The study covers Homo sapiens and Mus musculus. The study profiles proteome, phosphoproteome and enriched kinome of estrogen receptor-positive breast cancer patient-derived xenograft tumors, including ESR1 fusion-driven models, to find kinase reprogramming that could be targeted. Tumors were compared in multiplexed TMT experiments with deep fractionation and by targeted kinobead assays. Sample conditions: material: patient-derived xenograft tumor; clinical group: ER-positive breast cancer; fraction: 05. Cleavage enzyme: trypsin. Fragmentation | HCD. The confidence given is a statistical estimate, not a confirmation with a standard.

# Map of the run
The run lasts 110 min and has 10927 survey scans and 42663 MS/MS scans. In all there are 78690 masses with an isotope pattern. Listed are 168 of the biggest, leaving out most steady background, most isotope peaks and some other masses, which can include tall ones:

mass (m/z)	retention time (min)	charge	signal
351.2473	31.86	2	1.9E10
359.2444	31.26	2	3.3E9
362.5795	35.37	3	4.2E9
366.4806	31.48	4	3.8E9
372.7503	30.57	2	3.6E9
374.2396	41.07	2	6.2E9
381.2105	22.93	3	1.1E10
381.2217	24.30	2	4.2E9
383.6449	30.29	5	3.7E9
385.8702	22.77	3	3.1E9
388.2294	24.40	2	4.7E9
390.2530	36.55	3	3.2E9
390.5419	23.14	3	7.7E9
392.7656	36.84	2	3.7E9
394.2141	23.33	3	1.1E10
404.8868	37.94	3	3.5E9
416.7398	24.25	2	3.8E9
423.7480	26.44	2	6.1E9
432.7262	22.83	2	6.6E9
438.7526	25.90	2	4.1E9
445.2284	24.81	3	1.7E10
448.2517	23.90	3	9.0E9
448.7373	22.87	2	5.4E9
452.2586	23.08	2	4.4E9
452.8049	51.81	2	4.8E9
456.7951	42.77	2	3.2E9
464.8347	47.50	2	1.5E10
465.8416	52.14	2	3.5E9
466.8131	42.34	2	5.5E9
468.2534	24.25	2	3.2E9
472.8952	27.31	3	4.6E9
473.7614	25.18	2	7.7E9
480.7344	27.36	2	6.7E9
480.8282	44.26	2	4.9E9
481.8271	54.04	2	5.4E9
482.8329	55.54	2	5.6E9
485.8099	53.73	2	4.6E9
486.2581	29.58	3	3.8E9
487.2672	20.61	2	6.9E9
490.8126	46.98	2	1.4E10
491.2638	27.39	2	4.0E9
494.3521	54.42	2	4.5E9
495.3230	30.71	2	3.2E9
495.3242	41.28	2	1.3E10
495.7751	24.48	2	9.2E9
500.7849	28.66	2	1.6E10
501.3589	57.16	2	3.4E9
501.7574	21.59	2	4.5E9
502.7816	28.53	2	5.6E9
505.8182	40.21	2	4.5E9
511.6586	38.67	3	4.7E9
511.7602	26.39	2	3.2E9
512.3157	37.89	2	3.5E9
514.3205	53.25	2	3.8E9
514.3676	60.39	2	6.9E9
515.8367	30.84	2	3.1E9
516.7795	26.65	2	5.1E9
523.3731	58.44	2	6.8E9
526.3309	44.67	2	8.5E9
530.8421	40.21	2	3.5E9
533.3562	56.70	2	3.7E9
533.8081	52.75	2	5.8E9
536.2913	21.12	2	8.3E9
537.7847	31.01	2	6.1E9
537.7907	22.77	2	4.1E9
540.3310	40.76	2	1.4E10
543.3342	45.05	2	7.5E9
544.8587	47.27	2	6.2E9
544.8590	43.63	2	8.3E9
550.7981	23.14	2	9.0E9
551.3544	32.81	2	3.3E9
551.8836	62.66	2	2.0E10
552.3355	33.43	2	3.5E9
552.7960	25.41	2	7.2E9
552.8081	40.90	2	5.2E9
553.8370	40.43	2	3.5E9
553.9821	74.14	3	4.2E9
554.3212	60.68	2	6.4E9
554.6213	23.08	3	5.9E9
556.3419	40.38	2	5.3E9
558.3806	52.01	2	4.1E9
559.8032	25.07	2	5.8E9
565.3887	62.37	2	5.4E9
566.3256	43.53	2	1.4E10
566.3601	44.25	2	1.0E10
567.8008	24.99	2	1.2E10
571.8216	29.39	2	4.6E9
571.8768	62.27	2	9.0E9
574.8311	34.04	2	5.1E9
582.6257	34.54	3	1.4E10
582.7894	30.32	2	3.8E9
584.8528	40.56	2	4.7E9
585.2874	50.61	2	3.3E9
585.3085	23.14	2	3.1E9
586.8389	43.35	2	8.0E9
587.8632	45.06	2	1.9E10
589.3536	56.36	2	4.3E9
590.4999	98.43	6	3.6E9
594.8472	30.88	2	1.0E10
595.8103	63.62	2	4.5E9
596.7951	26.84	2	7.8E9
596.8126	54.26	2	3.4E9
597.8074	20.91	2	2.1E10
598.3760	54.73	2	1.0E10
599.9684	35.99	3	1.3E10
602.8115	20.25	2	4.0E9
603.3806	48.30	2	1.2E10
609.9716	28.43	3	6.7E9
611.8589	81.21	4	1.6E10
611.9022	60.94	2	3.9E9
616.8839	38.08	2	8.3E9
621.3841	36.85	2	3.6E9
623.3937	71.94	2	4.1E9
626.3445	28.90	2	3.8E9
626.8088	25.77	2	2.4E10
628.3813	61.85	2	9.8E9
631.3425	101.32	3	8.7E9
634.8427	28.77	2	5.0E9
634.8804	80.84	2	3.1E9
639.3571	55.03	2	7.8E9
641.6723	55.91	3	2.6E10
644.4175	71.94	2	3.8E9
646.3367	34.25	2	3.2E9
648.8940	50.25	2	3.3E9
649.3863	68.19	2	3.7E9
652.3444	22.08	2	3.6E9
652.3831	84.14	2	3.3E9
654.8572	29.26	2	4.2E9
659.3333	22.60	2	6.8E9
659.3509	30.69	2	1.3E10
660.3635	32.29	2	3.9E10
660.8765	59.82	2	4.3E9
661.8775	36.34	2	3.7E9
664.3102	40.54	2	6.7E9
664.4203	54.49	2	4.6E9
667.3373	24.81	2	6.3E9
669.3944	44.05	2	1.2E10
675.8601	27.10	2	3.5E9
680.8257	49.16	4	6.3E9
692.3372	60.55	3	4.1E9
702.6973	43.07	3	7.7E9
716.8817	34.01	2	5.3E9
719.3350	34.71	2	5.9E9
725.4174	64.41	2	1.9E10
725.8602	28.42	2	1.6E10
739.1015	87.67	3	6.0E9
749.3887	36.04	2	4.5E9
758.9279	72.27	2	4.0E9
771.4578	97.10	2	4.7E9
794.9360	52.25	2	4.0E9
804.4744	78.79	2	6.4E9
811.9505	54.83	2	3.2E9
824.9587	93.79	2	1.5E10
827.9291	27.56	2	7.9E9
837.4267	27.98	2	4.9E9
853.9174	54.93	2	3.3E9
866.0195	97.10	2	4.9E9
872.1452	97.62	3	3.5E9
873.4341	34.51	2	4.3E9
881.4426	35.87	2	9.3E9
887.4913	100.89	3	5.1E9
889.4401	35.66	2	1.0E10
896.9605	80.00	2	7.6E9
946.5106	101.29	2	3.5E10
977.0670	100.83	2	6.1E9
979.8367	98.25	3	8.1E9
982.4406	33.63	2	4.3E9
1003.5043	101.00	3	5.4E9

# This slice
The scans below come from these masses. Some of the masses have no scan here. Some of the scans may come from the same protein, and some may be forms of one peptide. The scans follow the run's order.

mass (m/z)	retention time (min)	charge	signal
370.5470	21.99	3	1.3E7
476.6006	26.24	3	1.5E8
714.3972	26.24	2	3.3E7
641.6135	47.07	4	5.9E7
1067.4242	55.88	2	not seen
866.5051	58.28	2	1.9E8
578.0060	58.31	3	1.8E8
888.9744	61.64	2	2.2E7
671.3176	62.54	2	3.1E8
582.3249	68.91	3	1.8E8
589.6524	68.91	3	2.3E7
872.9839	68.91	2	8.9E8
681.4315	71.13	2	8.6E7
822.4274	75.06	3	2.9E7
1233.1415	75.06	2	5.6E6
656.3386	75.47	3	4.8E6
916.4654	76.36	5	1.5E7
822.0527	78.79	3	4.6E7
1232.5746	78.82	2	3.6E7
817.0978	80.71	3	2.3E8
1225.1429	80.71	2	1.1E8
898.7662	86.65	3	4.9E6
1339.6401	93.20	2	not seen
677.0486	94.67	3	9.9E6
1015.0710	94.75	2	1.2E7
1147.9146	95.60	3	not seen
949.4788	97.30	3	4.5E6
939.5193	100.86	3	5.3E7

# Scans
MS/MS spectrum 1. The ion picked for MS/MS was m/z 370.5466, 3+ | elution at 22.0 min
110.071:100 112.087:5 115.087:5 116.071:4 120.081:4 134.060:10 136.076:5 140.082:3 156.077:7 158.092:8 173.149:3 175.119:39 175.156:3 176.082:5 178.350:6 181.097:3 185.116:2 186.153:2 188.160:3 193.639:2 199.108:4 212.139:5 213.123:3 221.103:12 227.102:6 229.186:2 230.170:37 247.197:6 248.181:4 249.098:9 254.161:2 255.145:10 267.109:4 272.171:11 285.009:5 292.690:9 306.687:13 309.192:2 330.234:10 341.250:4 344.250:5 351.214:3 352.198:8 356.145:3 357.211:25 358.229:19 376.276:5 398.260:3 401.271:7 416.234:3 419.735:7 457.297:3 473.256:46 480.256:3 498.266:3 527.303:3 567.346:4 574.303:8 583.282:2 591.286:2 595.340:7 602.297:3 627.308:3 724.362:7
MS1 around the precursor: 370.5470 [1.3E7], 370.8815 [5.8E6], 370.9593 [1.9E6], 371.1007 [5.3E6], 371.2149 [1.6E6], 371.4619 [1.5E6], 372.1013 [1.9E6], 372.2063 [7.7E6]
Plausible peptides:
1) (tmt)-RPEEPPR	confident, 99%
Protein: Murinoglobulin-1 (Mug1, P28665, Mus musculus)
Identified fragments: y1 +R at 175.12 | y2 +P at 272.17 | y3^2 +P at 185.12 | y4 +E at 498.27 | y5 +E at 627.31 | y6 +P at 724.36 | b1^2 +(tmt)-R at 193.64 | b3^2 +PE at 306.69 | b5^2 +EP at 419.74 | y1-17 at 158.09 | y2-18 at 254.16 | y2-17 at 255.15 | y3-18 at 351.21 | y3-17 at 352.20 | y4-18 at 480.26 | b3-17 at 595.34 | internal-PEE at 356.15 | immonium R-17 at 112.09 | intact tag at 230.17

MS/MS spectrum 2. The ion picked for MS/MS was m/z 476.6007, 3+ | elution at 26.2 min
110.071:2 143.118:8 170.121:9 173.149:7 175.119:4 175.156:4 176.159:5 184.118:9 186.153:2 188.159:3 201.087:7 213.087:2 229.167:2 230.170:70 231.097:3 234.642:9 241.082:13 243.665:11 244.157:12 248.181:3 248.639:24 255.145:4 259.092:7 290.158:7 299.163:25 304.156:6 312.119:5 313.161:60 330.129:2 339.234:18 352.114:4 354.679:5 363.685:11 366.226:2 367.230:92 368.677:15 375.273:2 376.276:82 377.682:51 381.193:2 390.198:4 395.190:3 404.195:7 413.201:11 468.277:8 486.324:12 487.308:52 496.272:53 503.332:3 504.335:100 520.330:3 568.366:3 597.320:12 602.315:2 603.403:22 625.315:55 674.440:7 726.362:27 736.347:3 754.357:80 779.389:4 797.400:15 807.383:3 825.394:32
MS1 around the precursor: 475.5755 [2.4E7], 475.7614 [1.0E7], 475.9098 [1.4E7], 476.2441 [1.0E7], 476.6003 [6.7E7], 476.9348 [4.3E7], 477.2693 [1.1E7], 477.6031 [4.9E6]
Plausible peptides:
1) (tmt)-HEEEAVQK(tmt)	confident, 99%
Protein: Rab3 GTPase-activating protein non-catalytic subunit (RAB3GAP2, Q9H2M9)
Identified fragments: y1 +K(tmt) at 376.28 | y2 +Q at 504.34 | y3 +V at 603.40 | y4 +A at 674.44 | b1 +(tmt)-H at 367.23 | b1^2 at 184.12 | b2 +E at 496.27 | b2^2 at 248.64 | b3 +E at 625.32 | b3^2 at 313.16 | b4 +E at 754.36 | b4^2 at 377.68 | b5 +A at 825.39 | b5^2 at 413.20 | y2-18 at 486.32 | y2-17 at 487.31 | y2-17^2 at 244.16 | b3-18^2 at 304.16 | b4-18 at 736.35 | b4-18^2 at 368.68 | b5-18 at 807.38 | b5-18^2 at 404.20 | a1 at 339.23 | a2 at 468.28 | a3 at 597.32 | a4 at 726.36 | a5 at 797.40 | internal-EA at 201.09 | internal-EE-28 at 231.10 | internal-EE-18 at 241.08 | internal-EE at 259.09 | internal-EEA-18 at 312.12 | internal-EEA at 330.13 | immonium H at 110.07 | intact tag at 230.17

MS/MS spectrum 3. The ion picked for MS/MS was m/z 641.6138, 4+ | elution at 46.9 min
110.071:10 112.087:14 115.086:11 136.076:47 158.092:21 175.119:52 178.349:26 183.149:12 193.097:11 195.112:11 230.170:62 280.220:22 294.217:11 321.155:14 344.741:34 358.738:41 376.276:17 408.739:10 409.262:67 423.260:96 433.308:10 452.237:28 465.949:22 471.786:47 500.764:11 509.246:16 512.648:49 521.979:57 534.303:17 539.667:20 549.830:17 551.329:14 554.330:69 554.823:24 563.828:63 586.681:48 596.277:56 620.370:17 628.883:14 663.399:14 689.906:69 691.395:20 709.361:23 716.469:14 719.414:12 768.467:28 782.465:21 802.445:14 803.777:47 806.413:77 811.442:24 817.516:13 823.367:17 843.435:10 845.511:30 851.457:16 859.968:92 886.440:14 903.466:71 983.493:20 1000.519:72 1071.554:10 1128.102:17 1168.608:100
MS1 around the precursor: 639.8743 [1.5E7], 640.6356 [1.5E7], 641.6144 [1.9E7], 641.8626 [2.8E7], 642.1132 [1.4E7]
Plausible peptides:
1) (tmt)-K(tmt)EEPPSLRPAPPPISGGGYR	confident, 99%
Protein: Fibrinogen beta chain (Fgb, Q8K0E8, Mus musculus)
Identified fragments: y1 +R at 175.12 | y5 at 509.25 | y6 +S at 596.28 | y7 +I at 709.36 | y8 +P at 806.41 | y9 +P at 903.47 | y9^2 at 452.24 | y10 +P at 1000.52 | y10^2 at 500.76 | y11 +A at 1071.55 | y12 +P at 1168.61 | y16^2 at 811.44 | y17^2 +P at 859.97 | b1^2 +(tmt)-K(tmt) at 294.22 | b2 +E at 716.47 | b2^2 at 358.74 | b3 +E at 845.51 | b3^2 at 423.26 | b4^2 +P at 471.79 | b6^2 +PS at 563.83 | b7^2 +L at 620.37 | b8^3 +R at 465.95 | b10^2 +PA at 782.47 | b10^3 at 521.98 | b11^3 +P at 554.33 | b12^3 +P at 586.68 | y1-17 at 158.09 | y2-17 at 321.16 | y9-17 at 886.44 | y10-17 at 983.49 | y17-17^2 at 851.46 | b6-18^2 at 554.82 | b8-17^2 at 689.91 | a3 at 817.52 | internal-PP at 195.11 | internal-PPSLR at 551.33 | immonium R-17 at 112.09 | immonium Y at 136.08 | intact tag at 230.17

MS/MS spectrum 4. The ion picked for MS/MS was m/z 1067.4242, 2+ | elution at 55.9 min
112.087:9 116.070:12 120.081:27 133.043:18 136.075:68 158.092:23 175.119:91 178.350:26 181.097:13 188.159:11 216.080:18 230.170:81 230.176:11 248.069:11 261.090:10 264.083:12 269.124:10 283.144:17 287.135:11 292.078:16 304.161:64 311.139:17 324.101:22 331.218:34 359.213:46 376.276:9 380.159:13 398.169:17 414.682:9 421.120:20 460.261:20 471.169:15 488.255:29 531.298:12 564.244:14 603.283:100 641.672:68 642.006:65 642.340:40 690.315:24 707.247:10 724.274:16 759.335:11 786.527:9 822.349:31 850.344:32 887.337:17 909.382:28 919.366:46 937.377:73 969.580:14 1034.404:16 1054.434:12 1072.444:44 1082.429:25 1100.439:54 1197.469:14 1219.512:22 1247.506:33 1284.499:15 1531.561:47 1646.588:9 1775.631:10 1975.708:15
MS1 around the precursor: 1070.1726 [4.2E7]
Plausible peptides:
1) (tmt)-EEDSC(cam)SYFYC(cam)MEER	confident, 99%
Protein: Murinoglobulin-1 (Mug1, P28665, Mus musculus)
Identified fragments: y1 +R at 175.12 | y2 +E at 304.16 | y4 +ME at 564.24 | y5 +C(cam) at 724.27 | y6 +Y at 887.34 | y7 +F at 1034.40 | y8 +Y at 1197.47 | y9 +S at 1284.50 | y11 +SC(cam) at 1531.56 | y12 +D at 1646.59 | y13 +E at 1775.63 | b1 +(tmt)-E at 359.21 | b2 +E at 488.26 | b3 +D at 603.28 | b4 +S at 690.32 | b5 +C(cam) at 850.34 | b6 +S at 937.38 | b7 +Y at 1100.44 | b8 +F at 1247.51 | y1-17 at 158.09 | y2-17 at 287.14 | y5-17 at 707.25 | b6-18 at 919.37 | b7-18 at 1082.43 | a1 at 331.22 | a2 at 460.26 | a5 at 822.35 | a6 at 909.38 | a7 at 1072.44 | a8 at 1219.51 | internal-SC(cam) at 248.07 | internal-ME at 261.09 | internal-C(cam)M-28 at 264.08 | internal-YF-28 at 283.14 | internal-C(cam)M at 292.08 | internal-YF at 311.14 | internal-YC(cam) at 324.10 | internal-SYF-18 at 380.16 | internal-SYF at 398.17 | internal-C(cam)ME at 421.12 | internal-FYC(cam) at 471.17 | immonium R-17 at 112.09 | immonium F at 120.08 | immonium C(cam) at 133.04 | immonium Y at 136.08 | intact tag at 230.17

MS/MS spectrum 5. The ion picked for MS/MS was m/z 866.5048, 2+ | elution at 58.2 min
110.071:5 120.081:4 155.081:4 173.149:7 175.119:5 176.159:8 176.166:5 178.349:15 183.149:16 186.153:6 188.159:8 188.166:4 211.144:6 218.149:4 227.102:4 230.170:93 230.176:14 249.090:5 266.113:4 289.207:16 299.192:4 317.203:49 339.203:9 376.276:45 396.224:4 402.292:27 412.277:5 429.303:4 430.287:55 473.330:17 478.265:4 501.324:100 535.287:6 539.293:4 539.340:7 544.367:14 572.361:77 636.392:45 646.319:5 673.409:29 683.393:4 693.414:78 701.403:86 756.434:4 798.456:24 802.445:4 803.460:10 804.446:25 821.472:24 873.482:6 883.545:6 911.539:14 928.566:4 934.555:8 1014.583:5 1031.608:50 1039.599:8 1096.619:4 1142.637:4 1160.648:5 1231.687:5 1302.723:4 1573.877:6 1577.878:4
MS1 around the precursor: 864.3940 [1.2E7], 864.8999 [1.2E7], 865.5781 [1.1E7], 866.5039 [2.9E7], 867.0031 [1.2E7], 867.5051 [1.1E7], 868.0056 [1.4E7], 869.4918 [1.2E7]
Plausible peptides:
1) (tmt)-SLAAEPIQGPYK(tmt)	confident, 99%
Protein: Murinoglobulin-1 (Mug1, P28665, Mus musculus) (or a close relative)
Identified fragments: y1 +K(tmt) at 376.28 | y2 +Y at 539.34 | y3 +P at 636.39 | y4 +G at 693.41 | y5 +Q at 821.47 | y6 +I at 934.56 | y7 +P at 1031.61 | y8 +E at 1160.65 | y9 +A at 1231.69 | y10 +A at 1302.72 | b1 +(tmt)-S at 317.20 | b2 +L at 430.29 | b3 +A at 501.32 | b4 +A at 572.36 | b5 +E at 701.40 | b6 +P at 798.46 | b7 +I at 911.54 | b8 +Q at 1039.60 | b9 +G at 1096.62 | y5-17 at 804.45 | y7-17 at 1014.58 | y8-18 at 1142.64 | b2-18 at 412.28 | b5-18 at 683.39 | a1 at 289.21 | a2 at 402.29 | a3 at 473.33 | a4 at 544.37 | a5 at 673.41 | a7 at 883.55 | internal-GP at 155.08 | internal-PI-28 at 183.15 | internal-PI at 211.14 | internal-EP at 227.10 | internal-PIQ at 339.20 | internal-PIQG at 396.22 | intact tag at 230.17

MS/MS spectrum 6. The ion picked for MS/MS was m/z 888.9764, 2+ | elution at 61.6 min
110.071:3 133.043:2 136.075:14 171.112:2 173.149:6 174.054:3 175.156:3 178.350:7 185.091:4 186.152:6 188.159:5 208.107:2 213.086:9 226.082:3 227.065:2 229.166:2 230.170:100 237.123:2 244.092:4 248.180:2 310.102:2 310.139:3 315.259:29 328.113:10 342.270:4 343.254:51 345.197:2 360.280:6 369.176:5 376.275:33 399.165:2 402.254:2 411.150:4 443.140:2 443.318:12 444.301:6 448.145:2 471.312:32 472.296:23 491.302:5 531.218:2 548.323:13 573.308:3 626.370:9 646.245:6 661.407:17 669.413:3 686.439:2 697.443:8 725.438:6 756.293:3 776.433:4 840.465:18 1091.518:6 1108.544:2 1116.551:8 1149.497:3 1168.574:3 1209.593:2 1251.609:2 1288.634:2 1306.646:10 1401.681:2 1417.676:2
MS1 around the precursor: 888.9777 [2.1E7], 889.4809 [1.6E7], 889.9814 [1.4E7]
Plausible peptides:
1) (tmt)-LQPTW(diox)NDLGDK(tmt)	fairly confident, 90%
Protein: Thioredoxin domain-containing protein 5 (TXNDC5, Q8NBS9)
Identified fragments: y1 +K(tmt) at 376.28 | y2 +D at 491.30 | y3 +G at 548.32 | y4 +L at 661.41 | y5 +D at 776.43 | y7 +W(diox)N at 1108.54 | y8 +T at 1209.59 | y9 +P at 1306.65 | b1 +(tmt)-L at 343.25 | b2 +Q at 471.31 | b4 +PT at 669.41 | b7 +W(diox)ND at 1116.55 | b10 +LGD at 1401.68 | y7-17 at 1091.52 | y9-18 at 1288.63 | y10-17 at 1417.68 | a1 at 315.26 | a2 at 443.32 | internal-LG at 171.11 | internal-W(diox)ND at 448.15 | internal-PTW(diox)N at 531.22 | internal-PTW(diox)ND at 646.25 | intact tag at 230.17

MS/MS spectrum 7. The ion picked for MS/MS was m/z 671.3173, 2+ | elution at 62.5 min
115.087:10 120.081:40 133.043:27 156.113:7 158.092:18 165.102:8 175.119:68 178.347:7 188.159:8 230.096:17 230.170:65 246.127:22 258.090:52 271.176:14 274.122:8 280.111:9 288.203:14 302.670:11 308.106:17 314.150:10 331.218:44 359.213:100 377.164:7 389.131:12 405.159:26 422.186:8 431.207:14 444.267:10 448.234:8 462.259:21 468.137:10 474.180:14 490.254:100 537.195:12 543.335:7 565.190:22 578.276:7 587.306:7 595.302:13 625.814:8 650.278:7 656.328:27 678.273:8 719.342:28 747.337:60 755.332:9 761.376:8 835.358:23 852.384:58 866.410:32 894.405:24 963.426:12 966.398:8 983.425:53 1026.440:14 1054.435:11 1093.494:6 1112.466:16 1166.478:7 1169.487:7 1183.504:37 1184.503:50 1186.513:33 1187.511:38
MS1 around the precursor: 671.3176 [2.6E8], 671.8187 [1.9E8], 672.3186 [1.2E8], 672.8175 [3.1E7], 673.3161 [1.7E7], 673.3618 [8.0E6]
Plausible peptides:
1) (tmt)-EMPC(cam)FC(cam)LR	confident, 99%
Protein: NudC domain-containing protein 1 (NUDCD1, Q96RS6)
Identified fragments: y1 +R at 175.12 | y2 +L at 288.20 | y3 +C(cam) at 448.23 | y4 +F at 595.30 | y5 +C(cam) at 755.33 | y6 +P at 852.38 | y7 +M at 983.43 | b1 +(tmt)-E at 359.21 | b2 +M at 490.25 | b3 +P at 587.31 | b4 +C(cam) at 747.34 | b5 +F at 894.41 | b6 +C(cam) at 1054.44 | y1-17 at 158.09 | y2-17 at 271.18 | y3-17 at 431.21 | y4-17 at 578.28 | y6-17 at 835.36 | y7-17 at 966.40 | a1 at 331.22 | a2 at 462.26 | a4 at 719.34 | a5 at 866.41 | a6 at 1026.44 | internal-PC(cam)-28 at 230.10 | internal-C(cam)L-28 at 246.13 | internal-PC(cam) at 258.09 | internal-C(cam)L at 274.12 | internal-C(cam)F-28 at 280.11 | internal-C(cam)F at 308.11 | internal-MPC(cam) at 389.13 | internal-PC(cam)F at 405.16 | internal-C(cam)FC(cam) at 468.14 | internal-PC(cam)FC(cam) at 565.19 | internal-PC(cam)FC(cam)L at 678.27 | immonium F at 120.08 | immonium C(cam) at 133.04 | intact tag at 230.17

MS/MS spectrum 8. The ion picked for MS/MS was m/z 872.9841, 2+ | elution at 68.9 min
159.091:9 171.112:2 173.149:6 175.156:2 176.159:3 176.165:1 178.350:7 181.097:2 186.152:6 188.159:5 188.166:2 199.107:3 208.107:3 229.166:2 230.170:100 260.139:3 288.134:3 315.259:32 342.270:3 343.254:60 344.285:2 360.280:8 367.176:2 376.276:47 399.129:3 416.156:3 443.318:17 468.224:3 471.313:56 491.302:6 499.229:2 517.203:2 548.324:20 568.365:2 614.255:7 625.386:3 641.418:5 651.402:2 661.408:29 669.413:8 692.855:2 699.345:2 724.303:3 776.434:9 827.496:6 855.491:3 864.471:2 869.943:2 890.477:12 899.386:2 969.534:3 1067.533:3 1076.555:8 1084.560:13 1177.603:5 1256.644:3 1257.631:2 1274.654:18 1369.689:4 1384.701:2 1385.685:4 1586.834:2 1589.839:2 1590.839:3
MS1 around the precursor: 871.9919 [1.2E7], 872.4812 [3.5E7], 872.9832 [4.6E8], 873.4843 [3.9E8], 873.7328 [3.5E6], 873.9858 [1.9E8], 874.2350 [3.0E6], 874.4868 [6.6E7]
Against scan 6, the neutral mass is about 31.98 Da lighter. The peaks in common include that scan's b1, b2, b4, y1, y2, y3, y4 and y5. Moved by the same mass: that scan's b7 to 1084.56, b10 to 1369.69, y7 to 1076.56, y8 to 1177.60, y9 to 1274.65.
Plausible peptides:
1) (tmt)-LQPTWNDLGDK(tmt)	confident, 99%
Protein: Thioredoxin domain-containing protein 5 (TXNDC5, Q8NBS9)
Identified fragments: y1 +K(tmt) at 376.28 | y2 +D at 491.30 | y3 +G at 548.32 | y4 +L at 661.41 | y5 +D at 776.43 | y6 +N at 890.48 | y7 +W at 1076.56 | y8 +T at 1177.60 | y9 +P at 1274.65 | b1 +(tmt)-L at 343.25 | b2 +Q at 471.31 | b3 +P at 568.37 | b4 +T at 669.41 | b5 +W at 855.49 | b6 +N at 969.53 | b7 +D at 1084.56 | b10 +LGD at 1369.69 | y9-18 at 1256.64 | y9-17 at 1257.63 | y10-18 at 1384.70 | y10-17 at 1385.69 | y10-18^2 at 692.86 | b4-18 at 651.40 | b7-17 at 1067.53 | a1 at 315.26 | a2 at 443.32 | a4 at 641.42 | a5 at 827.50 | precursor-17^2 at 864.47 | internal-LG at 171.11 | internal-PT-18 at 181.10 | internal-PT at 199.11 | internal-TW-28 at 260.14 | internal-TW at 288.13 | internal-WND at 416.16 | internal-PTWN at 499.23 | internal-TWND at 517.20 | internal-PTWND at 614.26 | immonium W at 159.09 | intact tag at 230.17

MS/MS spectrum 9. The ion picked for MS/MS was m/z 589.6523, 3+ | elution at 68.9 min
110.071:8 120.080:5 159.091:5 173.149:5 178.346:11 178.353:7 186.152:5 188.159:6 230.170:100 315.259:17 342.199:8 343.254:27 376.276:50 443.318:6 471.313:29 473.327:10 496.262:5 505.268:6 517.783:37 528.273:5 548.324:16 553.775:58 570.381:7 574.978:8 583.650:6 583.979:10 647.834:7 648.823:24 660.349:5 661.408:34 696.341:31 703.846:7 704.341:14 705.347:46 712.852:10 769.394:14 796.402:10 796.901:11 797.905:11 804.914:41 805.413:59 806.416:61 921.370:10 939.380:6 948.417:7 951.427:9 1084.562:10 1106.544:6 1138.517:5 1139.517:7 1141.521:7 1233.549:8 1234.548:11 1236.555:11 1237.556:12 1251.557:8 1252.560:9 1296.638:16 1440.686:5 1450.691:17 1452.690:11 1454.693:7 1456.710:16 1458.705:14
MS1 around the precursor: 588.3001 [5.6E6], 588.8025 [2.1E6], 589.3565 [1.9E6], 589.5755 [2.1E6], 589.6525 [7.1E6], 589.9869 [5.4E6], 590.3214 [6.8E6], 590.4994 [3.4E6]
Relative to scan 8, the neutral mass is about 21.98 Da heavier. Recurring here: that scan's b1, b2, y1, y3 and y4. Shifted by that mass: scan 8's b7 to 1106.54, y9 to 1296.64.
Plausible peptides:
1) (tmt)-LQPTWNDLGDK(tmt) with a sodium ion in place of a proton (+21.982 Da) (unlocalised)	fairly confident, 90%
Protein: Thioredoxin domain-containing protein 5 (TXNDC5, Q8NBS9)
Identified fragments: y1 +K(tmt) at 376.28 | y3 +GD at 548.32 | y4 +L at 661.41 | y9 at 1296.64 | y9^2 at 648.82 | y10^2 +Q at 712.85 | b1 +(tmt)-L at 343.25 | b2 +Q at 471.31 | b7 at 1106.54 | y10-18^2 at 703.85 | y10-17^2 at 704.34 | a1 at 315.26 | a2 at 443.32 | precursor-18^3 at 583.65 | precursor-17^3 at 583.98 | immonium W at 159.09 | intact tag at 230.17

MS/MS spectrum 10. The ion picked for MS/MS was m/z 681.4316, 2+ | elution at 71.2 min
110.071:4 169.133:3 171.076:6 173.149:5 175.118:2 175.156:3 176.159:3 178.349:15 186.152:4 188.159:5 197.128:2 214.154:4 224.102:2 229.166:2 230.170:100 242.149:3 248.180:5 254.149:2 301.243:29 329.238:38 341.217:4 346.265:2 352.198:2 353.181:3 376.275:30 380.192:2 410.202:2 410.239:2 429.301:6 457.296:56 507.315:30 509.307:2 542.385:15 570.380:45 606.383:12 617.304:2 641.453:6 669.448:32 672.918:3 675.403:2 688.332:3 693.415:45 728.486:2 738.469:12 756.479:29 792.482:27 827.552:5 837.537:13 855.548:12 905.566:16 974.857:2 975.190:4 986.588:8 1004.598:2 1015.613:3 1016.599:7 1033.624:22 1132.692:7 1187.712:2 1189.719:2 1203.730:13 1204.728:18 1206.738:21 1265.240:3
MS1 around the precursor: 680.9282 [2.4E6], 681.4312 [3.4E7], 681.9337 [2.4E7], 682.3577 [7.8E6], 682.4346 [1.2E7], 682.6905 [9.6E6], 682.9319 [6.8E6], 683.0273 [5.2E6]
Plausible peptides:
1) (tmt)-VQLVSVMK(tmt)	confident, 99%
Protein: Neurochondrin (NCDN, Q9UBB6)
Identified fragments: y1 +K(tmt) at 376.28 | y2 +M at 507.32 | y3 +V at 606.38 | y4 +S at 693.42 | y5 +V at 792.48 | y6 +L at 905.57 | y7 +Q at 1033.62 | b1 +(tmt)-V at 329.24 | b2 +Q at 457.30 | b3 +L at 570.38 | b4 +V at 669.45 | b5 +S at 756.48 | b6 +V at 855.55 | b7 +M at 986.59 | y4-18 at 675.40 | y7-18 at 1015.61 | y7-17 at 1016.60 | b5-18 at 738.47 | b6-18 at 837.54 | a1 at 301.24 | a2 at 429.30 | a3 at 542.39 | a4 at 641.45 | a5 at 728.49 | a6 at 827.55 | precursor-17^2 at 672.92 | internal-QL-28 at 214.15 | internal-QL at 242.15 | internal-QLV at 341.22 | intact tag at 230.17

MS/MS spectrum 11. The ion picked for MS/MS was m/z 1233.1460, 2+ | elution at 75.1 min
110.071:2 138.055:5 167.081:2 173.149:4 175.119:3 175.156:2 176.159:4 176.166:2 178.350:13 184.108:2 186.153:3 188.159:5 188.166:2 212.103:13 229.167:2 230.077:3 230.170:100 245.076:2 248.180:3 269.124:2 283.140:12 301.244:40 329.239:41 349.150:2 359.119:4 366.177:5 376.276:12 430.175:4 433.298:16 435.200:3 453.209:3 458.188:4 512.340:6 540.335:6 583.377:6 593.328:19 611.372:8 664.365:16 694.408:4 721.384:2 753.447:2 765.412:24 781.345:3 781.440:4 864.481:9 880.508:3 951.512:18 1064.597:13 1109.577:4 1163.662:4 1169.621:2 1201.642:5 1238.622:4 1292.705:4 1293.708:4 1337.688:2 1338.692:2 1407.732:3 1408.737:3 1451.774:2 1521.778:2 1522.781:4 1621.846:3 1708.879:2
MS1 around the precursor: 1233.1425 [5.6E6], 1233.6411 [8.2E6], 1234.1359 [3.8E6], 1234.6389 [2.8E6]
Plausible peptides:
1) (tmt)-VPNAM(ox)SVNDEVLSVTAC(cam)GK(tmt)	confident, 99%
Protein: Murinoglobulin-1 (Mug1, P28665, Mus musculus)
Identified fragments: y1 +K(tmt) at 376.28 | y2 +G at 433.30 | y3 +C(cam) at 593.33 | y4 +A at 664.37 | y5 +T at 765.41 | y6 +V at 864.48 | y7 +S at 951.51 | y8 +L at 1064.60 | y9 +V at 1163.66 | y10 +E at 1292.71 | y11 +D at 1407.73 | y12 +N at 1521.78 | b1 +(tmt)-V at 329.24 | b3 +PN at 540.34 | b4 +A at 611.37 | b5-64 at 694.41 | b6-64 at 781.44 | b7-64 at 880.51 | b9-64 at 1109.58 | b10-64 at 1238.62 | b11-64 at 1337.69 | a1 at 301.24 | a3 at 512.34 | a4 at 583.38 | internal-PN-28 at 184.11 | internal-PN at 212.10 | internal-ND at 230.08 | internal-DE at 245.08 | internal-PNA at 283.14 | internal-NDE at 359.12 | internal-PNAM(ox) at 430.18 | internal-VNDE at 458.19 | intact tag at 230.17 | y10 M+1 at 1293.71 | b11-64 M+1 at 1338.69 | y11 M+1 at 1408.74

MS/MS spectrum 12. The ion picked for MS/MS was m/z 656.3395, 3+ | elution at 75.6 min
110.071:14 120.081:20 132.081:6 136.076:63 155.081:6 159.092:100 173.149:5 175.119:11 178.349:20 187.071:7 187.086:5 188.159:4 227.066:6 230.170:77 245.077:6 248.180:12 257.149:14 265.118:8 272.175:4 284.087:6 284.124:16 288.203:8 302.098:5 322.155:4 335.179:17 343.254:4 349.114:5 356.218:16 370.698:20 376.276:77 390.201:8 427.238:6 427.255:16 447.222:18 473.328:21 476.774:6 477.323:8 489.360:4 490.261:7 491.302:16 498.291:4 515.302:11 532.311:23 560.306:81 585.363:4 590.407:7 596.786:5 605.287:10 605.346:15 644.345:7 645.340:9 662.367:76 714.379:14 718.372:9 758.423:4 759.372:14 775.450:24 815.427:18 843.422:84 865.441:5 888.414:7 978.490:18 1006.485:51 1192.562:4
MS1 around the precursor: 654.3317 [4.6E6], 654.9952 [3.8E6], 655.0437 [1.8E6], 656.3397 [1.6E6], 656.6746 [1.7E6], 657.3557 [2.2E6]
Plausible peptides:
1) (tmt)-C(cam)GLPGEYWLGNDK(tmt)	confident, 99%
Protein: Fibrinogen beta chain (Fgb, Q8K0E8, Mus musculus)
Identified fragments: y1 +K(tmt) at 376.28 | y2 +D at 491.30 | y3 +N at 605.35 | y4 +G at 662.37 | y5 +L at 775.45 | b1 +(tmt)-C(cam) at 390.20 | b2 +G at 447.22 | b3 +L at 560.31 | b5 +PG at 714.38 | b6 +E at 843.42 | b7 +Y at 1006.49 | b8 +W at 1192.56 | y4-17 at 645.34 | y5-17 at 758.42 | a3 at 532.31 | a6 at 815.43 | a7 at 978.49 | internal-PG at 155.08 | internal-GE at 187.07 | internal-PGE at 284.12 | immonium Y at 136.08 | immonium W at 159.09 | intact tag at 230.17

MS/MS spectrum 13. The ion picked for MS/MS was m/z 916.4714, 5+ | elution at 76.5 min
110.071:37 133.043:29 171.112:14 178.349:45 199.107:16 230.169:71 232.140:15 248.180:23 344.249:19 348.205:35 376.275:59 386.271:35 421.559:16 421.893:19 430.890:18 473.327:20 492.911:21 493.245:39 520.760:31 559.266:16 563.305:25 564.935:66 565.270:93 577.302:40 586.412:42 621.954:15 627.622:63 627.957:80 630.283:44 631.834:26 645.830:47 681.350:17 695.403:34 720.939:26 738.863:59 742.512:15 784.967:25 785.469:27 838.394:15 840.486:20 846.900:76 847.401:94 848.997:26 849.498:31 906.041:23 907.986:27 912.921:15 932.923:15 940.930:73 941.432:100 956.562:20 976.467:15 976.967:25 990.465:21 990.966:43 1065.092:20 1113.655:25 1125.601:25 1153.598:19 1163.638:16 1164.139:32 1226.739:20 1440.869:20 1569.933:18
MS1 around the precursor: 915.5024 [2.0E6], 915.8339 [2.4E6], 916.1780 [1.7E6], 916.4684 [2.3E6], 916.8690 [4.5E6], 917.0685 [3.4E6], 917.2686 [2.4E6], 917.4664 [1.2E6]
Plausible peptides:
1) (tmt)-RPPDAGGC(cam)LHADTDMGVLC(cam)PTGC(cam)TLQQTLLNQERPIK(tmt)	fairly confident, 90%
Protein: Fibrinogen beta chain (Fgb, Q8K0E8, Mus musculus)
Identified fragments: y1 +K(tmt) at 376.28 | y3 +PI at 586.41 | y4 +R at 742.51 | y7 +NQE at 1113.66 | y8 +L at 1226.74 | y10 +TL at 1440.87 | y10^2 at 720.94 | y11^2 +Q at 784.97 | y12^2 +Q at 849.00 | y18^2 at 1163.64 | b1 +(tmt)-R at 386.27 | b4 +PPD at 695.40 | b4^2 at 348.21 | b8^2 at 520.76 | b9 +L at 1153.60 | b9^2 at 577.30 | b10^2 +H at 645.83 | b10^3 at 430.89 | b11^2 +A at 681.35 | b12^2 +D at 738.86 | b12^3 at 492.91 | b14^2 +TD at 846.90 | b14^3 at 564.94 | b16^2 +MG at 940.93 | b16^3 at 627.62 | b17^2 +V at 990.47 | y12-17^2 at 840.49 | b14-17^2 at 838.39 | a9 at 1125.60 | internal-PT-28 at 171.11 | internal-PT at 199.11 | immonium H at 110.07 | immonium C(cam) at 133.04 | intact tag at 230.17 | b14^3 M+1 at 565.27 | b16^3 M+1 at 627.96 | y11^2 M+1 at 785.47 | b14^2 M+1 at 847.40 | y12^2 M+1 at 849.50 | b16^2 M+1 at 941.43 | b17^2 M+1 at 990.97 | y18^2 M+1 at 1164.14

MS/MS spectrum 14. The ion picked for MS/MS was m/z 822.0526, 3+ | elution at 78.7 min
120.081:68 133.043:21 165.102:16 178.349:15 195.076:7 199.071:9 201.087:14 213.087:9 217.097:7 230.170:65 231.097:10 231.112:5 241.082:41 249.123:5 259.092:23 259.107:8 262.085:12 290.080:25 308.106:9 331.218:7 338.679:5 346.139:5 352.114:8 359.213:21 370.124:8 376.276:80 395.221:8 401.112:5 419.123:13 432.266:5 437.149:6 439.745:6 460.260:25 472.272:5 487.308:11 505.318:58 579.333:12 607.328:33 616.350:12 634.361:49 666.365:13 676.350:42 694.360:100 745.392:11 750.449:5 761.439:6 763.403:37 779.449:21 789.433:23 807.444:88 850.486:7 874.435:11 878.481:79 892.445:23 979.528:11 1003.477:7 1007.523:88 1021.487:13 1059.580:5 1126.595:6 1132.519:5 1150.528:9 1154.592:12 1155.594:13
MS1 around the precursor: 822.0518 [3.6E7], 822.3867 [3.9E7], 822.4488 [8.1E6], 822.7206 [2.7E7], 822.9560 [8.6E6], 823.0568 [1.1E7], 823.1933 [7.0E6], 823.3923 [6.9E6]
Plausible peptides:
1) (tmt)-ETFSLAEFC(cam)EEEEEEK(tmt)	confident, 99%
Protein: Protein FAM114A2 (FAM114A2, Q9NRY5)
Identified fragments: y1 +K(tmt) at 376.28 | y2 +E at 505.32 | y3 +E at 634.36 | y4 +E at 763.40 | y5 +E at 892.45 | y6 +E at 1021.49 | y7 +E at 1150.53 | b1 +(tmt)-E at 359.21 | b2 +T at 460.26 | b3 +F at 607.33 | b4 +S at 694.36 | b5 +L at 807.44 | b6 +A at 878.48 | b7 +E at 1007.52 | b8 +F at 1154.59 | y2-18 at 487.31 | y3-18 at 616.35 | y4-18 at 745.39 | y5-18 at 874.44 | y6-18 at 1003.48 | y7-18 at 1132.52 | b4-18 at 676.35 | b5-18 at 789.43 | a1 at 331.22 | a2 at 432.27 | a3 at 579.33 | a4 at 666.37 | a5 at 779.45 | a6 at 850.49 | a7 at 979.53 | a8 at 1126.60 | internal-AE at 201.09 | internal-EE-28 at 231.10 | internal-TF-18 at 231.11 | internal-EE-18 at 241.08 | internal-TF at 249.12 | internal-EE at 259.09 | internal-C(cam)E-28 at 262.09 | internal-C(cam)E at 290.08 | internal-FC(cam) at 308.11 | internal-C(cam)EE-18 at 401.11 | internal-C(cam)EE at 419.12 | internal-EFC(cam) at 437.15 | immonium F at 120.08 | immonium C(cam) at 133.04 | intact tag at 230.17 | b8 M+1 at 1155.59

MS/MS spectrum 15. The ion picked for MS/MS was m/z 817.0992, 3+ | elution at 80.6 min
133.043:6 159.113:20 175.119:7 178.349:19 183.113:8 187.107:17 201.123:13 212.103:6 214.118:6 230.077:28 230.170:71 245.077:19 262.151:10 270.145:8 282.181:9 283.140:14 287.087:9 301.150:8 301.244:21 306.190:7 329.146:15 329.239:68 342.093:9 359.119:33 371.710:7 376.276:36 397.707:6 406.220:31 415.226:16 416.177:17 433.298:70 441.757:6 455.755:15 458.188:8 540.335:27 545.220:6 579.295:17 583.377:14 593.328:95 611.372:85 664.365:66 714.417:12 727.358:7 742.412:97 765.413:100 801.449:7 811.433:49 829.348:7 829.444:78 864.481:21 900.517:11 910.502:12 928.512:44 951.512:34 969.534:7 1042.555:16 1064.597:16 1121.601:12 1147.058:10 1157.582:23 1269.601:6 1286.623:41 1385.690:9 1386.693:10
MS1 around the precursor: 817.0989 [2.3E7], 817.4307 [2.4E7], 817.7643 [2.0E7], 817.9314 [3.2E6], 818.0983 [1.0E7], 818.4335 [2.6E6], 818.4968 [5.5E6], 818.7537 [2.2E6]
Against scan 11, the neutral mass is about 16.00 Da lighter. Recurring here: scan 11's y1, y2, y3, y4, y5, y6, y7 and y8.
Plausible peptides:
1) (tmt)-VPNAMSVNDEVLSVTAC(cam)GK(tmt)	confident, 99%
Protein: Murinoglobulin-1 (Mug1, P28665, Mus musculus)
Identified fragments: y1 +K(tmt) at 376.28 | y2 +G at 433.30 | y3 +C(cam) at 593.33 | y4 +A at 664.37 | y5 +T at 765.41 | y6 +V at 864.48 | y7 +S at 951.51 | y8 +L at 1064.60 | b1 +(tmt)-V at 329.24 | b3 +PN at 540.34 | b4 +A at 611.37 | b5 +M at 742.41 | b6 +S at 829.44 | b7 +V at 928.51 | b8 +N at 1042.56 | b9 +D at 1157.58 | b10 +E at 1286.62 | b11 +V at 1385.69 | b7-18 at 910.50 | b10-17 at 1269.60 | a1 at 301.24 | a4 at 583.38 | a5 at 714.42 | a6 at 801.45 | a7 at 900.52 | internal-SV-28 at 159.11 | internal-LS-18 at 183.11 | internal-SV at 187.11 | internal-LS at 201.12 | internal-PN at 212.10 | internal-VN at 214.12 | internal-ND at 230.08 | internal-DE at 245.08 | internal-PNA at 283.14 | internal-SVN at 301.15 | internal-VND at 329.15 | internal-NDE at 359.12 | internal-SVND at 416.18 | internal-VNDE at 458.19 | immonium C(cam) at 133.04 | intact tag at 230.17 | b11 M+1 at 1386.69

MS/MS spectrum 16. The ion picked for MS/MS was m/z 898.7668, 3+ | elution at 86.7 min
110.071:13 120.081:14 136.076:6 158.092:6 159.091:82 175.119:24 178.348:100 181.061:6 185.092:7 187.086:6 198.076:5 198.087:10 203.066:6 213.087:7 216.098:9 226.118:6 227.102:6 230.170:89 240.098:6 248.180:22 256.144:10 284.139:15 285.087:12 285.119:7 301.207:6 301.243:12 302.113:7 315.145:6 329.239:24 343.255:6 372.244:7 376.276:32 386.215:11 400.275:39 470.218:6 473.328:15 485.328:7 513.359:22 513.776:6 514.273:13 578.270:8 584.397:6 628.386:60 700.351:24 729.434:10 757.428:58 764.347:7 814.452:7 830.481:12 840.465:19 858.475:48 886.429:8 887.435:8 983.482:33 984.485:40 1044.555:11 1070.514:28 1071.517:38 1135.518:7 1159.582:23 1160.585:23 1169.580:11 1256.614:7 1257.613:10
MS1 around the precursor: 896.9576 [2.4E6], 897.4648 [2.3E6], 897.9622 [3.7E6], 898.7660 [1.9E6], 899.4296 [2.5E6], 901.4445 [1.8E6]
Plausible peptides:
1) (tmt)-VAIDETWDSQSVSPWWQQM(ox)R	confident, 99%
Protein: Rab3 GTPase-activating protein non-catalytic subunit (RAB3GAP2, Q9H2M9)
Identified fragments: y1 +R at 175.12 | y4 +QQM(ox) at 578.27 | y5 +W at 764.35 | b1 +(tmt)-V at 329.24 | b2 +A at 400.28 | b3 +I at 513.36 | b4 +D at 628.39 | b5 +E at 757.43 | b6 +T at 858.48 | b7 +W at 1044.56 | b8 +D at 1159.58 | y1-17 at 158.09 | y3-64 at 386.22 | y4-64 at 514.27 | y5-64 at 700.35 | y6-64 at 886.43 | y7-64 at 983.48 | y8-64 at 1070.51 | y9-64 at 1169.58 | y10-64 at 1256.61 | b6-18 at 840.47 | a1 at 301.24 | a5 at 729.43 | a6 at 830.48 | internal-PWW at 470.22 | immonium W at 159.09 | intact tag at 230.17 | y6-64 M+1 at 887.44 | y7-64 M+1 at 984.49 | y8-64 M+1 at 1071.52 | b8 M+1 at 1160.59 | y10-64 M+1 at 1257.61

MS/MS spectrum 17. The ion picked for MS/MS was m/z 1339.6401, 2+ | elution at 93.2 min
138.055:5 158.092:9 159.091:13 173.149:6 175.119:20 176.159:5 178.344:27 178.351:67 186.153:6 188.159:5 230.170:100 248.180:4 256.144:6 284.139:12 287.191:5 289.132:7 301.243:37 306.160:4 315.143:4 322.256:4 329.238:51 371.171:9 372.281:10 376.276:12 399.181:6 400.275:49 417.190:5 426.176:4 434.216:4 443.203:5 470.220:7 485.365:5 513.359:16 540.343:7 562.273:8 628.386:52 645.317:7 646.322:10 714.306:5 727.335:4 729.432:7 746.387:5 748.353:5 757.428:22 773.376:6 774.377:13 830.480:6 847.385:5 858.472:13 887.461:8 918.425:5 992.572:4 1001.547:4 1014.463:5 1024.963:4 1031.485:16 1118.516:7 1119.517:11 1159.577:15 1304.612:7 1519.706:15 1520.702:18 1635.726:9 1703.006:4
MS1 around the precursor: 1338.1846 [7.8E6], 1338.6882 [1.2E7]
Relative to scan 16, this peptide measures about 16.01 Da lighter. Recurring here: that scan's b1, b2, b3, b4, b5, b6, b8 and y1.
Plausible peptides:
1) (tmt)-VAIDETWDSQSVSPWWQQMR	confident, 99%
Protein: Rab3 GTPase-activating protein non-catalytic subunit (RAB3GAP2, Q9H2M9)
Identified fragments: y1 +R at 175.12 | y2 +M at 306.16 | y3 +Q at 434.22 | y4 +Q at 562.27 | y5 +W at 748.35 | y7 +PW at 1031.49 | y8 +S at 1118.52 | y10 +SV at 1304.61 | y12 +SQ at 1519.71 | b1 +(tmt)-V at 329.24 | b2 +A at 400.28 | b3 +I at 513.36 | b4 +D at 628.39 | b5 +E at 757.43 | b6 +T at 858.47 | b8 +WD at 1159.58 | y1-17 at 158.09 | y2-17 at 289.13 | y3-17 at 417.19 | y7-17 at 1014.46 | a1 at 301.24 | a2 at 372.28 | a3 at 485.37 | a5 at 729.43 | a6 at 830.48 | internal-PW-28 at 256.14 | internal-PW at 284.14 | internal-WQ at 315.14 | internal-SPW at 371.17 | internal-WQQ at 443.20 | internal-PWW at 470.22 | immonium W at 159.09 | intact tag at 230.17 | y12 M+1 at 1520.70

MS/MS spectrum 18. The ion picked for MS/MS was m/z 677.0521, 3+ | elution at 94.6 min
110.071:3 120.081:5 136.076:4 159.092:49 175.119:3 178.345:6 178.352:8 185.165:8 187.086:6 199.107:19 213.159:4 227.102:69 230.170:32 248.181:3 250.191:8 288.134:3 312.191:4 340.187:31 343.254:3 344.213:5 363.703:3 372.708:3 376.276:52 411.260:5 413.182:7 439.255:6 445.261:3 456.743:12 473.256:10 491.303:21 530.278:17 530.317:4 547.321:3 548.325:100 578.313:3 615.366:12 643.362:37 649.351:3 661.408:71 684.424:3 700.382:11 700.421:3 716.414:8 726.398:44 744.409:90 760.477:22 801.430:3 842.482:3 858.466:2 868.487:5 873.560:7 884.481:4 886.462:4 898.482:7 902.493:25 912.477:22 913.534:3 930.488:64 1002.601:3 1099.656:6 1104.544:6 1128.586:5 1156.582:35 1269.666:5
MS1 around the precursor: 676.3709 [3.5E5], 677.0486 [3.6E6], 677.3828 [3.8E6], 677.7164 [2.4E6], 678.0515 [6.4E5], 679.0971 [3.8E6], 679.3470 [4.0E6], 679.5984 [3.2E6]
Plausible peptides:
1) (tmt)-NEGLTWPELVIGDK(tmt)	confident, 99%
Protein: NudC domain-containing protein 1 (NUDCD1, Q96RS6)
Identified fragments: y1 +K(tmt) at 376.28 | y2 +D at 491.30 | y3 +G at 548.33 | y4 +I at 661.41 | y5 +V at 760.48 | y6 +L at 873.56 | y7 +E at 1002.60 | y8 +P at 1099.66 | b1 +(tmt)-N at 344.21 | b2 +E at 473.26 | b3 +G at 530.28 | b4 +L at 643.36 | b5 +T at 744.41 | b6 +W at 930.49 | b8 +PE at 1156.58 | b9 +L at 1269.67 | y3-18 at 530.32 | b5-18 at 726.40 | b6-18 at 912.48 | a2 at 445.26 | a4 at 615.37 | a5 at 716.41 | a6 at 902.49 | a8 at 1128.59 | internal-LV-28 at 185.17 | internal-PE-28 at 199.11 | internal-LV at 213.16 | internal-PE at 227.10 | internal-TW at 288.13 | internal-PEL at 340.19 | internal-WPE at 413.18 | internal-PELV at 439.26 | immonium W at 159.09 | intact tag at 230.17

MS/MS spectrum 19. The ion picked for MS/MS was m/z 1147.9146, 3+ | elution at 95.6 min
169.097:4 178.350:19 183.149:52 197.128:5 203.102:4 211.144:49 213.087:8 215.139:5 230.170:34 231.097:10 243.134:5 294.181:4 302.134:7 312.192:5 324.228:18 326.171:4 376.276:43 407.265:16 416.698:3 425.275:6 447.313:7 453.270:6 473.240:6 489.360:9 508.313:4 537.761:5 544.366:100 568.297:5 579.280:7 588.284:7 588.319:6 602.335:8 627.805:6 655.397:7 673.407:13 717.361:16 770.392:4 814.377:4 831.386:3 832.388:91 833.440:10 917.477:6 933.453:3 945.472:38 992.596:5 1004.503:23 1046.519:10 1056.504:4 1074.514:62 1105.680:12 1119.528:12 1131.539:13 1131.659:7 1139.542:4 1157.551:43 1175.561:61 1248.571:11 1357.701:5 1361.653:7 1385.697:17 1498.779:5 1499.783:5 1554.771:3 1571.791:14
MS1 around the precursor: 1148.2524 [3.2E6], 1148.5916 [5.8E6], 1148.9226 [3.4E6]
Plausible peptides:
1) (ac)-SDK(tmt)DDIETPLLTEAAPILEDGNC(cam)EPAK(tmt)	confident, 99%
Protein: Protein FAM114A2 (FAM114A2, Q9NRY5)
Identified fragments: y1 +K(tmt) at 376.28 | y2 +A at 447.31 | y3 +P at 544.37 | y4 +E at 673.41 | y5 +C(cam) at 833.44 | y7 +GN at 1004.50 | y8 +D at 1119.53 | y9 +E at 1248.57 | y10 +L at 1361.65 | y12 +PI at 1571.79 | b3 +(ac)-SDK(tmt) at 602.34 | b4 +D at 717.36 | b5 +D at 832.39 | b5^2 at 416.70 | b6 +I at 945.47 | b6^2 at 473.24 | b7 +E at 1074.51 | b7^2 at 537.76 | b8 +T at 1175.56 | b8^2 at 588.28 | b10 +PL at 1385.70 | b11 +L at 1498.78 | y4-18 at 655.40 | y12-17 at 1554.77 | b5-18 at 814.38 | b7-18 at 1056.50 | b8-18 at 1157.55 | b8-18^2 at 579.28 | b9-18^2 at 627.81 | a6 at 917.48 | a7 at 1046.52 | a10 at 1357.70 | internal-AP at 169.10 | internal-PL-28 at 183.15 | internal-LT-18 at 197.13 | internal-ET-28 at 203.10 | internal-PL at 211.14 | internal-ET-18 at 213.09 | internal-LT at 215.14 | internal-ET at 231.10 | internal-IE at 243.13 | internal-TPL-18 at 294.18 | internal-TEA at 302.13 | internal-TPL at 312.19 | internal-PLL at 324.23 | internal-TPLL at 425.28 | internal-PILE at 453.27 | internal-PILED at 568.30 | internal-DK(tmt)D at 588.32 | intact tag at 230.17 | b11 M+1 at 1499.78

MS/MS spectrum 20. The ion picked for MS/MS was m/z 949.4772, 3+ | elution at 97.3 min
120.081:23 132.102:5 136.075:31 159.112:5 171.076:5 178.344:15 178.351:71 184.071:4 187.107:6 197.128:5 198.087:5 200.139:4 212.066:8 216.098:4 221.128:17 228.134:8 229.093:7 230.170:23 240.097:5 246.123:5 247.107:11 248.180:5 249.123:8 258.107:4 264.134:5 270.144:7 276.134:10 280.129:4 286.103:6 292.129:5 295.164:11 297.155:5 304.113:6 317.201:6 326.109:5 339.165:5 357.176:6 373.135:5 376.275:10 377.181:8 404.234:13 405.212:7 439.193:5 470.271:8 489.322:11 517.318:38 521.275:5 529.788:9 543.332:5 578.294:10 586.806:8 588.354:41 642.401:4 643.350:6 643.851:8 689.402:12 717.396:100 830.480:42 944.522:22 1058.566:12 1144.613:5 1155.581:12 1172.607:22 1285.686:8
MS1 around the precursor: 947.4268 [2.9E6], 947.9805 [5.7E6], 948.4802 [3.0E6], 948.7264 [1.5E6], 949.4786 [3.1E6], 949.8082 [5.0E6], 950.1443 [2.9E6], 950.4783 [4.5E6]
Plausible peptides:
1) (tmt)-SSIAELNNNIQSVSDTSSVTFQYL	confident, 99%
Protein: Fibrinogen beta chain (Fgb, Q8K0E8, Mus musculus)
Identified fragments: y1 +L at 132.10 | y2 +Y at 295.16 | b1 +(tmt)-S at 317.20 | b2 +S at 404.23 | b3 +I at 517.32 | b4 +A at 588.35 | b5 +E at 717.40 | b6 +L at 830.48 | b7 +N at 944.52 | b8 +N at 1058.57 | b9 +N at 1172.61 | b10 +I at 1285.69 | y3-18 at 405.21 | b9-17 at 1155.58 | a3 at 489.32 | a5 at 689.40 | a9 at 1144.61 | internal-SV-28 at 159.11 | internal-SV at 187.11 | internal-QS-18 at 198.09 | internal-LN-28 at 200.14 | internal-QS at 216.10 | internal-TF-28 at 221.13 | internal-LN at 228.13 | internal-NN at 229.09 | internal-TF at 249.12 | internal-QY-28 at 264.13 | internal-FQ at 276.13 | internal-SDT-18 at 286.10 | internal-QY at 292.13 | internal-SDT at 304.11 | internal-ELN-18 at 339.17 | internal-ELN at 357.18 | internal-TFQ at 377.18 | internal-FQY at 439.19 | immonium F at 120.08 | immonium Y at 136.08 | intact tag at 230.17

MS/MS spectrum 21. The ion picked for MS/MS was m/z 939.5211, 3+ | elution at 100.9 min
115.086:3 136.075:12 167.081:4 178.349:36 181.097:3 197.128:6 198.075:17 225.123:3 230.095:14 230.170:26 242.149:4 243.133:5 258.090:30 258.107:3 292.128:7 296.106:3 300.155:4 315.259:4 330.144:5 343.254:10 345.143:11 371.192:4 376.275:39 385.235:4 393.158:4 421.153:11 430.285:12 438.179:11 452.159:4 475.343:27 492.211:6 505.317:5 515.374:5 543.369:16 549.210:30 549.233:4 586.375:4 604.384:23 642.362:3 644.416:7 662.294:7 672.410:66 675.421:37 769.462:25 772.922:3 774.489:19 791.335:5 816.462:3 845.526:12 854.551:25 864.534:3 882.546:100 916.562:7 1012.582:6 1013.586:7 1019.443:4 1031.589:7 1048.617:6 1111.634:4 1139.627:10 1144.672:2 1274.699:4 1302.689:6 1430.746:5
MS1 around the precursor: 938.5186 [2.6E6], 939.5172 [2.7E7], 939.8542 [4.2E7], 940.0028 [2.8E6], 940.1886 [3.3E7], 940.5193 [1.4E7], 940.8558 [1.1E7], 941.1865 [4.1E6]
Plausible peptides:
1) (tmt)-LSLEPLPC(cam)YQLELDAAVAEVK(tmt)	confident, 99%
Protein: NudC domain-containing protein 1 (NUDCD1, Q96RS6)
Identified fragments: y1 +K(tmt) at 376.28 | y2 +V at 475.34 | y3 +E at 604.38 | y4 +A at 675.42 | y5 +V at 774.49 | y6 +A at 845.53 | y7 +A at 916.56 | y8 +D at 1031.59 | y9 +L at 1144.67 | b1 +(tmt)-L at 343.25 | b2 +S at 430.29 | b3 +L at 543.37 | b4 +E at 672.41 | b5 +P at 769.46 | b6 +L at 882.55 | b8 +PC(cam) at 1139.63 | b9 +Y at 1302.69 | b10 +Q at 1430.75 | y3-18 at 586.38 | y8-18 at 1013.59 | b6-18 at 864.53 | a1 at 315.26 | a3 at 515.37 | a4 at 644.42 | a6 at 854.55 | a8 at 1111.63 | a9 at 1274.70 | internal-LE-18 at 225.12 | internal-PC(cam)-28 at 230.10 | internal-QL at 242.15 | internal-LE at 243.13 | internal-PC(cam) at 258.09 | internal-DAA at 258.11 | internal-YQ at 292.13 | internal-LDA at 300.16 | internal-QLE at 371.19 | internal-PC(cam)Y at 421.15 | internal-C(cam)YQ at 452.16 | internal-PC(cam)YQ at 549.21 | internal-PC(cam)YQL at 662.29 | internal-PC(cam)YQLE at 791.34 | immonium Y at 136.08 | intact tag at 230.17

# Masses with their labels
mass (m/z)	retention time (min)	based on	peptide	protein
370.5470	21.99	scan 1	(tmt)-RPEEPPR	Mug1
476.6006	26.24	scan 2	(tmt)-HEEEAVQK(tmt)	RAB3GAP2
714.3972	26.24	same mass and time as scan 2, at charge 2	(tmt)-HEEEAVQK(tmt)	RAB3GAP2
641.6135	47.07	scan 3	(tmt)-K(tmt)EEPPSLRPAPPPISGGGYR	Fgb
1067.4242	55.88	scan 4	(tmt)-EEDSC(cam)SYFYC(cam)MEER	Mug1
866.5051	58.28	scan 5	(tmt)-SLAAEPIQGPYK(tmt)	Mug1 (or a close relative)
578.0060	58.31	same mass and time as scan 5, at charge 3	(tmt)-SLAAEPIQGPYK(tmt)	Mug1 (or a close relative)
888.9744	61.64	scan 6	(tmt)-LQPTW(diox)NDLGDK(tmt)	TXNDC5
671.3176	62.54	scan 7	(tmt)-EMPC(cam)FC(cam)LR	NUDCD1
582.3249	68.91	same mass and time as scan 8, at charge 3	(tmt)-LQPTWNDLGDK(tmt)	TXNDC5
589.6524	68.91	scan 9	(tmt)-LQPTWNDLGDK(tmt) + a sodium ion in place of a proton (+21.982 Da) (site open)	TXNDC5
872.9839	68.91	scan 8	(tmt)-LQPTWNDLGDK(tmt)	TXNDC5
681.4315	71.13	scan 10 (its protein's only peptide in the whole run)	(tmt)-VQLVSVMK(tmt)	NCDN (rests on one peptide)
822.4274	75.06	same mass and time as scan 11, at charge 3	(tmt)-VPNAM(ox)SVNDEVLSVTAC(cam)GK(tmt)	Mug1
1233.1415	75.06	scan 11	(tmt)-VPNAM(ox)SVNDEVLSVTAC(cam)GK(tmt)	Mug1
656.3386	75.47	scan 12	(tmt)-C(cam)GLPGEYWLGNDK(tmt)	Fgb
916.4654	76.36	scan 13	(tmt)-RPPDAGGC(cam)LHADTDMGVLC(cam)PTGC(cam)TLQQTLLNQERPIK(tmt)	Fgb
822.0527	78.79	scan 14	(tmt)-ETFSLAEFC(cam)EEEEEEK(tmt)	FAM114A2
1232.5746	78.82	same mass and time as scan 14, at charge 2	(tmt)-ETFSLAEFC(cam)EEEEEEK(tmt)	FAM114A2
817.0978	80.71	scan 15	(tmt)-VPNAMSVNDEVLSVTAC(cam)GK(tmt)	Mug1
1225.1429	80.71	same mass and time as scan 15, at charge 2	(tmt)-VPNAMSVNDEVLSVTAC(cam)GK(tmt)	Mug1
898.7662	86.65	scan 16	(tmt)-VAIDETWDSQSVSPWWQQM(ox)R	RAB3GAP2
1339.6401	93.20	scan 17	(tmt)-VAIDETWDSQSVSPWWQQMR	RAB3GAP2
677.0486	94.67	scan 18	(tmt)-NEGLTWPELVIGDK(tmt)	NUDCD1
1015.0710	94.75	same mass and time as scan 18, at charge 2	(tmt)-NEGLTWPELVIGDK(tmt)	NUDCD1
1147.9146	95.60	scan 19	(ac)-SDK(tmt)DDIETPLLTEAAPILEDGNC(cam)EPAK(tmt)	FAM114A2
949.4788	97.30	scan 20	(tmt)-SSIAELNNNIQSVSDTSSVTFQYL	Fgb
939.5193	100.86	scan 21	(tmt)-LSLEPLPC(cam)YQLELDAAVAEVK(tmt)	NUDCD1

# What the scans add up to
- Scans 1, 4, 5, 11 and 15: 4 peptides of Murinoglobulin-1 (Mug1, P28665, Mus musculus). These scans cover residues 193-204, 235-253, 417-430 and 714-720 of its 1476 residues. 1 of the peptides could also come from a close relative.
- Scans 2, 16 and 17: 2 peptides of Rab3 GTPase-activating protein non-catalytic subunit (RAB3GAP2, Q9H2M9). These scans cover residues 356-363 and 806-825 of its 1393 residues.
- Scans 3, 12, 13 and 20: 4 peptides of Fibrinogen beta chain (Fgb, Q8K0E8, Mus musculus). These scans cover residues 43-62, 78-138 and 306-318 of its 481 residues.
- Scans 7, 18 and 21: 3 peptides of NudC domain-containing protein 1 (NUDCD1, Q96RS6). These scans cover residues 25-45, 352-365 and 451-458 of its 583 residues.
- Scans 14 and 19: 2 peptides of Protein FAM114A2 (FAM114A2, Q9NRY5). These scans cover residues 2-28 and 288-303 of its 505 residues.